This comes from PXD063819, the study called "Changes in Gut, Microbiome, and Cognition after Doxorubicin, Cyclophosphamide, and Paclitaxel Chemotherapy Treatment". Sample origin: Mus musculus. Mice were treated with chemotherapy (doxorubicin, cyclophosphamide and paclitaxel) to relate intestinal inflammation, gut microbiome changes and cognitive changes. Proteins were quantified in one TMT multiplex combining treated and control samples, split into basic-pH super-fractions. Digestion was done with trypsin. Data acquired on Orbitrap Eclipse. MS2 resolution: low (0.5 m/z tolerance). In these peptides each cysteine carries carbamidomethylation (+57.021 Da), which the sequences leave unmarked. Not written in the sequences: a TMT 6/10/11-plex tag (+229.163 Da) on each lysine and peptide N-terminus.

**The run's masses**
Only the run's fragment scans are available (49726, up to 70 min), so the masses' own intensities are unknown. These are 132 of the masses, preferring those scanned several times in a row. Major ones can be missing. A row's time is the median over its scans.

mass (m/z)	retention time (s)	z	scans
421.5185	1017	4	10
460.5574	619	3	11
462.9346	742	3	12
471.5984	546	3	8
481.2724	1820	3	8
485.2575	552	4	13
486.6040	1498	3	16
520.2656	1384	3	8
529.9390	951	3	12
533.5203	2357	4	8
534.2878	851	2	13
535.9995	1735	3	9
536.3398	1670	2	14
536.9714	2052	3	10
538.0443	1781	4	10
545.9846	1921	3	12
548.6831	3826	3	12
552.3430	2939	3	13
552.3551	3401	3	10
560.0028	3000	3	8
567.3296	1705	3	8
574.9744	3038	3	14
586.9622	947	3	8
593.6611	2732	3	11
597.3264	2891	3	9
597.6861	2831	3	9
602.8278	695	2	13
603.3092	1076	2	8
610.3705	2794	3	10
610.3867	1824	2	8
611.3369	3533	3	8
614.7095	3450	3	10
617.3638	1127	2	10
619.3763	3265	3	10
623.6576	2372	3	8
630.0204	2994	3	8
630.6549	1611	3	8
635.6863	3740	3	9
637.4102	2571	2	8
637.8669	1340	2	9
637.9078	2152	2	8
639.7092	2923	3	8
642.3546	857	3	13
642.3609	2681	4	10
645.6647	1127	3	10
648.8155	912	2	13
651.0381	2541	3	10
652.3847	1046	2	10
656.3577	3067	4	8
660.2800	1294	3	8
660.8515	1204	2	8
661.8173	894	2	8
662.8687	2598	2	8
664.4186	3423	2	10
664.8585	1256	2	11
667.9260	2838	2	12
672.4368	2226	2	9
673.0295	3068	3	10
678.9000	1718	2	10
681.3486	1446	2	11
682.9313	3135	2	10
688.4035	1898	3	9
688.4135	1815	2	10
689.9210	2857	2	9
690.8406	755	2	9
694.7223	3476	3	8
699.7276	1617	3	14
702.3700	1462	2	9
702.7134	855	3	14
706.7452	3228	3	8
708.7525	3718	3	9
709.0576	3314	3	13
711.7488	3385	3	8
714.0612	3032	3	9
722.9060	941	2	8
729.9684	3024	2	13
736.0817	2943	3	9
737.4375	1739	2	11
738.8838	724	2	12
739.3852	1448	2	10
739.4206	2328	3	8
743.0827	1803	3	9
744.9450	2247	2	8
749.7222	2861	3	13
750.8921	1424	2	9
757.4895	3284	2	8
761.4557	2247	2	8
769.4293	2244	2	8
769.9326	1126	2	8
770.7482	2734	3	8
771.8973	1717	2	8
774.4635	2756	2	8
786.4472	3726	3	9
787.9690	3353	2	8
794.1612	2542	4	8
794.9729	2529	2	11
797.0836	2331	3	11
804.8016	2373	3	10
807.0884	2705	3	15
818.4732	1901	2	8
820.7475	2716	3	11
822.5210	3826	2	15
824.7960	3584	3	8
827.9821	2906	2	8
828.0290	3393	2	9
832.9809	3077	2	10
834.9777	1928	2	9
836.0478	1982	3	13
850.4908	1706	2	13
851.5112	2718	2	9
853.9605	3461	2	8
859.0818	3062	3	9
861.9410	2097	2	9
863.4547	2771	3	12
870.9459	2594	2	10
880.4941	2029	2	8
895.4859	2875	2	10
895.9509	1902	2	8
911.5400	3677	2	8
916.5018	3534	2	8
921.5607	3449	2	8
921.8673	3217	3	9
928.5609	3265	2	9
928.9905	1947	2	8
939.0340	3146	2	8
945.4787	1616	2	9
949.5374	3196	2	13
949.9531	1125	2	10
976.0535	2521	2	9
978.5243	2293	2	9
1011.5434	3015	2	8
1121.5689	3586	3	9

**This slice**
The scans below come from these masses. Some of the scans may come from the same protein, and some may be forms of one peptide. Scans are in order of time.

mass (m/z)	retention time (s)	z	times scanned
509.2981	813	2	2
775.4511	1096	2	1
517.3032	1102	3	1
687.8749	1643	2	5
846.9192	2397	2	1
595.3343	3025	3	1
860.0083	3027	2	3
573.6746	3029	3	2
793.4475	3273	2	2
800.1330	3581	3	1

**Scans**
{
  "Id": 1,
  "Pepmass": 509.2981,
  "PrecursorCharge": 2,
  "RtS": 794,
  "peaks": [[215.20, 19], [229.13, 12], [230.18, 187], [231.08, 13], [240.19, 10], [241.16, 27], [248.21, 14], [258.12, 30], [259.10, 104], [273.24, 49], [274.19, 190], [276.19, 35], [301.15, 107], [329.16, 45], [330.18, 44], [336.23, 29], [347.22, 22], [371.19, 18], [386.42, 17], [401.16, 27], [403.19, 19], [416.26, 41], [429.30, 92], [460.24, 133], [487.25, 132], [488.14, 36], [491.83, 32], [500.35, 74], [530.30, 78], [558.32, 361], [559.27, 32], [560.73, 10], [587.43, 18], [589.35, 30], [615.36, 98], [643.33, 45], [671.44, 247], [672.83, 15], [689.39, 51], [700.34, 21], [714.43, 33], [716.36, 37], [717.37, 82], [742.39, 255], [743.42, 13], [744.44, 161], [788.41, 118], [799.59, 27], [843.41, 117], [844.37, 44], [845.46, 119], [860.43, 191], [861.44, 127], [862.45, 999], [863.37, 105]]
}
Best match: AQELATR
Estimated probability: 0.99
Source protein: Serine dehydratase-like (Sdsl, Q8R238)
Labelled peaks:
- 558.32: b3
- 742.39: b5
- 671.44: b4
- 460.24: y4
- 843.41: b6
- 301.15: b1
- 259.10: y2-NH3
- 429.30: b2
- 717.37: y6
- 530.30: a3
- 500.35: precursor-H2O++
- 273.24: a1
- 329.16: y3-H2O
- 643.33: a4
- 844.37: b6 13C
- 276.19: y2
- 714.43: a5
- 559.27: b3 13C
- 258.12: y2-H2O
- 589.35: y5
- 401.16: a2
- 347.22: y3
- 700.34: y6-NH3
- 743.42: b5 13C

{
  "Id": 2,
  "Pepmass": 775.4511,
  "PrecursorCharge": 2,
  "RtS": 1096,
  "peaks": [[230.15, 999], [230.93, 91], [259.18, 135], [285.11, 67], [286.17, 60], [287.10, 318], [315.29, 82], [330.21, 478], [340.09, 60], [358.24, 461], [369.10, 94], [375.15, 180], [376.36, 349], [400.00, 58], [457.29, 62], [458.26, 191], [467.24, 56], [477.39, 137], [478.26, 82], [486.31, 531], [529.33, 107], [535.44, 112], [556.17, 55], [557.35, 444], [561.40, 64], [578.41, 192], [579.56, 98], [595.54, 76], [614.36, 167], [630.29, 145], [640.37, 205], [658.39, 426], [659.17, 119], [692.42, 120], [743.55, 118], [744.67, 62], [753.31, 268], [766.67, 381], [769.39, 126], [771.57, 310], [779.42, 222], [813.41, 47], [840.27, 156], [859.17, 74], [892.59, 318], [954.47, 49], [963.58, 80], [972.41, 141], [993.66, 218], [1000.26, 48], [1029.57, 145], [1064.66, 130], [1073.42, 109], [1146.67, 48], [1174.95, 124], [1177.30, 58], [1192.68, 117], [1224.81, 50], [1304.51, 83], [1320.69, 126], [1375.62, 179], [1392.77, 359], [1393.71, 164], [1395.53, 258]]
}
Best match: GAQATLSNTTK
Estimated probability: 0.99
Source protein: Protein flightless-1 homolog (Flii, Q9JJ28)
Labelled peaks:
- 486.31: b3
- 330.21: a2
- 358.24: b2
- 557.35: b4
- 658.39: b5
- 766.67: precursor-H2O++
- 376.36: y1
- 287.10: b1
- 892.59: y6
- 771.57: b6
- 779.42: y5
- 993.66: y7
- 640.37: b5-H2O
- 578.41: y3
- 458.26: a3
- 972.41: b8
- 477.39: y2
- 259.18: a1
- 1064.66: y8
- 692.42: y4
- 1192.68: y9
- 529.33: a4
- 579.56: y3 13C
- 561.40: y3-NH3
- 954.47: b8-H2O
- 1146.67: a10

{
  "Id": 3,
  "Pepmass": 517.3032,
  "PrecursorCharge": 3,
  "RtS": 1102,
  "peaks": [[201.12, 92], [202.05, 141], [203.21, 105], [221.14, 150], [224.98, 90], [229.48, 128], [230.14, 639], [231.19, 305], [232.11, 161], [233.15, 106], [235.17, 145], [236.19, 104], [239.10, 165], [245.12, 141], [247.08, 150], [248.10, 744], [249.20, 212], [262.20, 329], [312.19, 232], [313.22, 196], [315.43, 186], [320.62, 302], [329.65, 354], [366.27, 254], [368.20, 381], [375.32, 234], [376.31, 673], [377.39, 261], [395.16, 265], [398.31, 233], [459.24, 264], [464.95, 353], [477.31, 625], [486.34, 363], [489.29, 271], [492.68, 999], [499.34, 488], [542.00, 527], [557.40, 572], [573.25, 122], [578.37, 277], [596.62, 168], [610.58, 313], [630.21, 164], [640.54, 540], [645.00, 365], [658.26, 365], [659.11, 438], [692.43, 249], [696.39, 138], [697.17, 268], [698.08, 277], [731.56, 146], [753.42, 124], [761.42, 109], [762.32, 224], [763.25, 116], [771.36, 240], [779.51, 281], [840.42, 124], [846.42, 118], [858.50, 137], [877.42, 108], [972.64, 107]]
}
The same neutral mass as scan 2, at another charge and at about the same time. Recurring here: scan 2's b4, b5, b8, y1, y2, y3, y4 and y5.
Best match: GAQATLSNTTK
Estimated probability: 0.99
Source protein: Protein flightless-1 homolog (Flii, Q9JJ28)
Labelled peaks:
- 376.31: y1
- 477.31: y2
- 557.40: b4
- 658.26: b5
- 486.34: b3
- 329.65: b5++
- 779.51: y5
- 578.37: y3
- 692.43: y4
- 858.50: b7
- 972.64: b8

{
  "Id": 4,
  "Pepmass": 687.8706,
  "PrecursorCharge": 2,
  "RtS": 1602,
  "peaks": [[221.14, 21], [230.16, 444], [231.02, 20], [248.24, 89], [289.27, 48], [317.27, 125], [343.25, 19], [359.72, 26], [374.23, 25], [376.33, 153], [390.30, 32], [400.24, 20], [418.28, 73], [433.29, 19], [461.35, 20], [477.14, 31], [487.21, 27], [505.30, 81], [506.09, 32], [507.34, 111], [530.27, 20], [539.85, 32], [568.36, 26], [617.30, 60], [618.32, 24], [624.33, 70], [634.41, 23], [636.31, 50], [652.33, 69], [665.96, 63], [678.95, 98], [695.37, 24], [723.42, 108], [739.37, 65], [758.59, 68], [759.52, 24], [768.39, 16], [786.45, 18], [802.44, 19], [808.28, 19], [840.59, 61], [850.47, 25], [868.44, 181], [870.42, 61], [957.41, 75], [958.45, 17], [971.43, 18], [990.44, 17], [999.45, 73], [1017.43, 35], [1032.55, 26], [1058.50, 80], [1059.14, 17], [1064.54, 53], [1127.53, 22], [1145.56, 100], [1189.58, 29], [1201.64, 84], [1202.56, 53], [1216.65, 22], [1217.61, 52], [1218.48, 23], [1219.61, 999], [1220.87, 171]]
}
Best match: STSFSEMK
Estimated probability: 0.99
Source protein: Sulfotransferase (Sult6b2, B7ZWN4)
Labelled peaks:
- 868.44: b6
- 376.33: y1
- 317.27: b1
- 507.34: y2
- 723.42: y4
- 678.95: precursor-H2O++
- 505.30: b3
- 1058.50: y7
- 957.41: y6
- 418.28: b2
- 999.45: b7
- 624.33: a4
- 652.33: b4
- 739.37: b5
- 870.42: y5
- 636.31: y3
- 289.27: a1
- 390.30: a2
- 487.21: b3-H2O
- 850.47: b6-H2O
- 634.41: b4-H2O
- 400.24: b2-H2O
- 958.45: y6 13C

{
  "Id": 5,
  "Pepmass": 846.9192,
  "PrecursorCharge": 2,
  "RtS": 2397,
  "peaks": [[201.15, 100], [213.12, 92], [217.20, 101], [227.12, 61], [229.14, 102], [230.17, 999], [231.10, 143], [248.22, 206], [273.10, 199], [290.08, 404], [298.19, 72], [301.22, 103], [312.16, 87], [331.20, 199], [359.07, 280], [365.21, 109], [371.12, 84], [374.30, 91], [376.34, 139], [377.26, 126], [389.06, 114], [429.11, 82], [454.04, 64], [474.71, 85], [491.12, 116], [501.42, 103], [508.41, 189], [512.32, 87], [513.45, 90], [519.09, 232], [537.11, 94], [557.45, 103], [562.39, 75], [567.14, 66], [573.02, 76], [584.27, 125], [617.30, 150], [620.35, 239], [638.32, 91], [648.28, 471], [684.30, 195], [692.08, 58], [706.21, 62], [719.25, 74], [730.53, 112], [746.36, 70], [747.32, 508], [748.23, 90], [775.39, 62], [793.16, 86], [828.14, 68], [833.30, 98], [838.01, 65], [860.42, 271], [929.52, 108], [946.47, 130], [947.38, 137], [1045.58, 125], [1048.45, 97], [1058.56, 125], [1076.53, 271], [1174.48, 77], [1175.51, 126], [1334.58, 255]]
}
Best match: ECEVLSEVVEDR
Estimated probability: 0.99
Source protein: Serine dehydratase-like (Sdsl, Q8R238)
Labelled peaks:
- 747.32: b4
- 648.28: b3
- 290.08: y2
- 359.07: b1
- 1076.53: b7
- 860.42: b5
- 1334.58: y11
- 620.35: a3
- 519.09: b2
- 273.10: y2-NH3
- 331.20: a1
- 617.30: y5
- 947.38: b6
- 946.47: y8
- 1175.51: b8
- 1058.56: b7-H2O
- 1045.58: y9
- 491.12: a2
- 929.52: b6-H2O or y8-NH3
- 833.30: y7
- 1048.45: a7
- 748.23: b4 13C
- 1174.48: y10
- 719.25: a4
- 746.36: y6
- 838.01: precursor-H2O++

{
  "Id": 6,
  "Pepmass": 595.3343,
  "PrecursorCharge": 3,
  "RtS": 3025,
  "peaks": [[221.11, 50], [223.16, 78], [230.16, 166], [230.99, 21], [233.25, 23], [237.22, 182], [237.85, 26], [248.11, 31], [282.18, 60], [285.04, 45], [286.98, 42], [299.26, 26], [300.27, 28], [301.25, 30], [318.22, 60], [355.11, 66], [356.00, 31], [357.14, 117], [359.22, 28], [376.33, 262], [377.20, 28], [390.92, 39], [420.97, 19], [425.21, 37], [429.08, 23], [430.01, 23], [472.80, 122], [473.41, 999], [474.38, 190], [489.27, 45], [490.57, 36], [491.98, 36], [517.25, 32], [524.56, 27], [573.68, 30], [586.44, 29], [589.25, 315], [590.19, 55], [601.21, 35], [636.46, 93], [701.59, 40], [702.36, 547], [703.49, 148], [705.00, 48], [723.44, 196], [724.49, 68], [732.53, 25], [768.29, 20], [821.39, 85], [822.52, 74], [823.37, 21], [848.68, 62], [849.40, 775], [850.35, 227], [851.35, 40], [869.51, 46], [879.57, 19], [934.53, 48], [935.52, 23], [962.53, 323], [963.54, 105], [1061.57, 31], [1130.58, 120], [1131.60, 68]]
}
Best match: EDDIFLVSYPK
Estimated probability: 0.99
Source protein: Sulfotransferase (Sult6b2, B7ZWN4)
Labelled peaks:
- 473.41: y2
- 849.40: b5
- 702.36: b4
- 962.53: b6
- 589.25: b3
- 376.33: y1
- 850.35: b5 13C
- 723.44: y4
- 474.38: y2 13C
- 237.22: y2++
- 703.49: b4 13C
- 472.80: b6-H2O++
- 1130.58: b8-H2O
- 963.54: b6 13C
- 636.46: y3
- 724.49: y4 13C
- 1131.60: b8-H2O 13C
- 590.19: b3 13C
- 425.21: b5++
- 1061.57: b7
- 377.20: y1 13C

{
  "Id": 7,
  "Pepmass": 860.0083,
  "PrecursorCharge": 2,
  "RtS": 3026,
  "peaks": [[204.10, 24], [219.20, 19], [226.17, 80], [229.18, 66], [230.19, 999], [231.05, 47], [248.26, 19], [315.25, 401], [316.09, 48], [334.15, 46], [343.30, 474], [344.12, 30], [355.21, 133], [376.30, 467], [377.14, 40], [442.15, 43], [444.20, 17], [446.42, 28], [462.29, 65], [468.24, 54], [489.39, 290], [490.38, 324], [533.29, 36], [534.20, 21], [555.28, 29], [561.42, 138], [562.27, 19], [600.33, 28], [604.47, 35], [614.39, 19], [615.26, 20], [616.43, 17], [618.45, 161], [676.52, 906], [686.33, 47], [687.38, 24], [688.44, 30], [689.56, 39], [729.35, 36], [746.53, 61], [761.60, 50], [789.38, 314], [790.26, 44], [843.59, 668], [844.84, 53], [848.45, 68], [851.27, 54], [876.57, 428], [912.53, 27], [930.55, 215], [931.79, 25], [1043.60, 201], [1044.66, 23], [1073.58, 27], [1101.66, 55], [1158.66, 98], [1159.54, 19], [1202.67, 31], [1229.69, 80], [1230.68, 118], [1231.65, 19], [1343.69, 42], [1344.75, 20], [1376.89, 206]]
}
Best match: IFADLSPQEIK
Estimated probability: 0.99
Source protein: Diamine oxidase [copper-containing] (Aoc1, Q8JZQ5)
Labelled peaks:
- 676.52: b4
- 843.59: y5
- 343.30: b1
- 376.30: y1
- 876.57: b6
- 315.25: a1
- 490.38: b2
- 789.38: b5
- 489.39: y2
- 930.55: y6
- 1376.89: y10
- 1043.60: y7
- 618.45: y3
- 561.42: b3
- 1230.68: b9
- 1158.66: y8
- 1229.69: y9
- 462.29: a2
- 746.53: y4
- 1101.66: b8
- 851.27: precursor-H2O++
- 761.60: a5
- 790.26: b5 13C
- 1343.69: b10
- 377.14: y1 13C
- 533.29: a3
- 1202.67: a9
- 912.53: y6-H2O
- 1073.58: a8
- 1044.66: y7 13C
- 1344.75: b10 13C
- 1159.54: y8 13C
- 562.27: b3 13C
- 1231.65: b9 13C

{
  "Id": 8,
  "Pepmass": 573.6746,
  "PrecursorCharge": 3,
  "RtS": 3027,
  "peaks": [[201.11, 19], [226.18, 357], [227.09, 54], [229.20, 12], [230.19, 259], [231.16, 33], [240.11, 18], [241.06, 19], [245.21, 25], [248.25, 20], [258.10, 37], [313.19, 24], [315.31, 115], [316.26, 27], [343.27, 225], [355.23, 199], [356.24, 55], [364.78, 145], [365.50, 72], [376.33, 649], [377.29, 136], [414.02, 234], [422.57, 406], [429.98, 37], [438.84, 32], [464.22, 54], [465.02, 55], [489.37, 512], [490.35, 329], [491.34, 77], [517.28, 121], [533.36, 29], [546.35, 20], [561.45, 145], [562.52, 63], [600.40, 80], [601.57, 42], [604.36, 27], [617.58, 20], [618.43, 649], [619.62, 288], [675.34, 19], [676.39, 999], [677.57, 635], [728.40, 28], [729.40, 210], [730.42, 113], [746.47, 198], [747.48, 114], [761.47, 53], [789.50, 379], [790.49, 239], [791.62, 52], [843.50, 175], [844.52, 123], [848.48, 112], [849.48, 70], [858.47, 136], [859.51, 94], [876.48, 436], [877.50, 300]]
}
The same neutral mass as scan 7, at another charge and at about the same time. Recurring here: that scan's b4, b5, b6, y1, y2, y3, y4 and y5.
Best match: IFADLSPQEIK
Estimated probability: 0.99
Source protein: Diamine oxidase [copper-containing] (Aoc1, Q8JZQ5)
Labelled peaks:
- 676.39: b4
- 376.33: y1
- 618.43: y3
- 489.37: y2
- 876.48: b6
- 422.57: y5++
- 789.50: b5
- 877.50: b6 13C
- 619.62: y3 13C
- 790.49: b5 13C
- 343.27: b1
- 729.40: y4-NH3
- 746.47: y4
- 843.50: y5
- 561.45: b3
- 377.29: y1 13C
- 858.47: b6-H2O
- 844.52: y5 13C
- 315.31: a1
- 747.48: y4 13C
- 730.42: y4-NH3 13C
- 859.51: b6-H2O 13C
- 600.40: y3-H2O
- 562.52: b3 13C
- 601.57: y3-H2O 13C
- 438.84: b6++
- 533.36: a3
- 728.40: y4-H2O
- 245.21: y2++

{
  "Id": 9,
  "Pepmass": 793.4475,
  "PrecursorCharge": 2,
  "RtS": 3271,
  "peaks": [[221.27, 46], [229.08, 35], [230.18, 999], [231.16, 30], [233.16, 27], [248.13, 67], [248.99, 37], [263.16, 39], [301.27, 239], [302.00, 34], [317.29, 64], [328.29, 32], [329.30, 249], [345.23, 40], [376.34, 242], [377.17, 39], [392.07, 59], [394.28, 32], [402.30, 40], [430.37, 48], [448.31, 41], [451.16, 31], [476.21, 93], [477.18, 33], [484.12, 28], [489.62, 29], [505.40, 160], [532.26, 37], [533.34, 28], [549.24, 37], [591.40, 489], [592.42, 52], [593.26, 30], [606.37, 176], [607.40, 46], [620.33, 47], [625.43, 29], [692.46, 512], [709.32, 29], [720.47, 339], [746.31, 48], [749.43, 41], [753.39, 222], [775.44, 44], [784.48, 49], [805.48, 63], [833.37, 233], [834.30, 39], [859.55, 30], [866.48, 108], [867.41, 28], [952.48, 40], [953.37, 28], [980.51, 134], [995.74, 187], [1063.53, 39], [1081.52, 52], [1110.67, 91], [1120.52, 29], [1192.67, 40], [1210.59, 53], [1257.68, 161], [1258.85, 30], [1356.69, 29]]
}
Best match: VFDELFTEK
Estimated probability: 0.99
Source protein: Sulfotransferase (Sult6b2, B7ZWN4)
Labelled peaks:
- 692.46: a4
- 591.40: b3
- 720.47: b4
- 329.30: b1
- 376.34: y1
- 301.27: a1
- 833.37: b5
- 753.39: y4
- 995.74: y6
- 606.37: y3
- 1257.68: y8
- 505.40: y2
- 980.51: b6
- 866.48: y5
- 476.21: b2
- 1110.67: y7
- 805.48: a5
- 1210.59: b8
- 1081.52: b7
- 592.42: b3 13C
- 784.48: precursor-H2O++
- 607.40: y3 13C
- 448.31: a2
- 1192.67: b8-H2O
- 1063.53: b7-H2O
- 377.17: y1 13C
- 834.30: b5 13C
- 477.18: b2 13C
- 1258.85: y8 13C
- 867.41: y5 13C

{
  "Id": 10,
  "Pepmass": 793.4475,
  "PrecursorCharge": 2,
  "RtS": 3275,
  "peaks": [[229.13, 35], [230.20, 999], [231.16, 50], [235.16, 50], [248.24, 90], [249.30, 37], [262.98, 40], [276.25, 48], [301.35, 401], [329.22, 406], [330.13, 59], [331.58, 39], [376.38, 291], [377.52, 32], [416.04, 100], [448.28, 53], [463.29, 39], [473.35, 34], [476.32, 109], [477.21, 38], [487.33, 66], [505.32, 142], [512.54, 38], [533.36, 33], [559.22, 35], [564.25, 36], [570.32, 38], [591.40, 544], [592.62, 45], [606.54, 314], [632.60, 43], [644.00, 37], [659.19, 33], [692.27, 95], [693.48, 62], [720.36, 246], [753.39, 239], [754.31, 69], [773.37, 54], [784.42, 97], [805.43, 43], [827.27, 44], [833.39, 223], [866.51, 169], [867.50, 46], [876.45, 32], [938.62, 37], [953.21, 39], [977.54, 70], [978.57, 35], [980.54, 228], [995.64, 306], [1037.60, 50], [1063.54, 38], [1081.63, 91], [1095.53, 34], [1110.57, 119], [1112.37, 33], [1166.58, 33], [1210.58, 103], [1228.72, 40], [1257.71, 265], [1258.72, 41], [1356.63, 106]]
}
Same precursor as scan 9 and at about the same time. Shared peaks include scan 9's y1, y2, y3, y4, y5, y6, y7 and y8.
Best match: VFDELFTEK
Estimated probability: 0.99
Source protein: Sulfotransferase (Sult6b2, B7ZWN4)
Labelled peaks:
- 591.40: b3
- 329.22: b1
- 301.35: a1
- 606.54: y3
- 995.64: y6
- 376.38: y1
- 1257.71: y8
- 720.36: b4
- 753.39: y4
- 980.54: b6
- 833.39: b5
- 866.51: y5
- 505.32: y2
- 1110.57: y7
- 476.32: b2
- 1210.58: b8
- 784.42: precursor-H2O++
- 1081.63: b7
- 977.54: y6-H2O
- 754.31: y4 13C
- 487.33: y2-H2O
- 448.28: a2
- 867.50: y5 13C
- 805.43: a5
- 1258.72: y8 13C
- 477.21: b2 13C
- 1063.54: b7-H2O
- 377.52: y1 13C

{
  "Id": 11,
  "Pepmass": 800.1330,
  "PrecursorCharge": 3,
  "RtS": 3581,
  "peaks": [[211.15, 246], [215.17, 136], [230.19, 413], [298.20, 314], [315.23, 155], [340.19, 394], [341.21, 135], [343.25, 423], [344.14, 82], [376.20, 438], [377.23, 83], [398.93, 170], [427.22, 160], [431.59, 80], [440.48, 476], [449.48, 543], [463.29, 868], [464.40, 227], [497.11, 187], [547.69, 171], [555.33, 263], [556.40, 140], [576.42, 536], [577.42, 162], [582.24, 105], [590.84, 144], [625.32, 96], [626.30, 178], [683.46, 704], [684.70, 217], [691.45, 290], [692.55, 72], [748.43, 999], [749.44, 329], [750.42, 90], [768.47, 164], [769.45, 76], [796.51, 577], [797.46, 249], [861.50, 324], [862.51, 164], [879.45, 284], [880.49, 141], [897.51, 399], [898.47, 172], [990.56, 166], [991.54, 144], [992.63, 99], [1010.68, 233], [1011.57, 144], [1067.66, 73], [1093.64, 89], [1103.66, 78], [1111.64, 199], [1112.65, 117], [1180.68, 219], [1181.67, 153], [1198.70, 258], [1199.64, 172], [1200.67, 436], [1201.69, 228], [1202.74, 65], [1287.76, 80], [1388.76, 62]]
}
Best match: IPDAGITLTSPIELGDISK
Estimated probability: 0.99
Source protein: Sulfotransferase (Sult6b2, B7ZWN4)
Labelled peaks:
- 748.43: y5
- 463.29: y2
- 683.46: b5
- 796.51: b6
- 449.48: b7++
- 576.42: y3
- 376.20: y1
- 1200.67: y9
- 343.25: b1
- 897.51: b7
- 749.44: y5 13C
- 861.50: y6
- 691.45: y4
- 879.45: b7-H2O
- 555.33: b3
- 1198.70: b10
- 797.46: b6 13C
- 1010.68: b8
- 1201.69: y9 13C
- 464.40: y2 13C
- 1180.68: b10-H2O
- 1111.64: b9
- 626.30: b4
- 898.47: b7 13C
- 1199.64: b10 13C
- 398.93: b6++
- 990.56: y7
- 862.51: y6 13C
- 768.47: a6
- 577.42: y3 13C
- 315.23: a1
- 1181.67: b10-H2O 13C
- 1011.57: b8 13C
- 590.84: b10-H2O++
- 880.49: b7-H2O 13C
- 1112.65: b9 13C
- 1093.64: b9-H2O
- 377.23: y1 13C
- 1287.76: y10
- 431.59: y6++
- 1103.66: y8
- 692.55: y4 13C
- 1388.76: y11

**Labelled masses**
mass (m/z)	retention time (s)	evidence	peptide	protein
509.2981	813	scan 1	AQELATR	Sdsl
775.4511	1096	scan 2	GAQATLSNTTK	Flii
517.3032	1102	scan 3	GAQATLSNTTK	Flii
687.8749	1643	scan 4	STSFSEMK	Sult6b2
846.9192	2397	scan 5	ECEVLSEVVEDR	Sdsl
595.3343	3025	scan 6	EDDIFLVSYPK	Sult6b2
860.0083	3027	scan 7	IFADLSPQEIK	Aoc1
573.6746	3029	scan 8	IFADLSPQEIK	Aoc1
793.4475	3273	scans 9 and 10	VFDELFTEK	Sult6b2
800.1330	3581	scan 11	IPDAGITLTSPIELGDISK	Sult6b2

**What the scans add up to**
- Scans 1 and 5: 2 peptides of Serine dehydratase-like (Sdsl, Q8R238). These scans cover residues 127-133 and 244-255 of its 329 residues.
- Scans 4, 6, 9, 10 and 11: 4 peptides of Sulfotransferase (Sult6b2, B7ZWN4). These scans cover residues 37-47, 60-78, 212-219 and 263-271 of its 290 residues.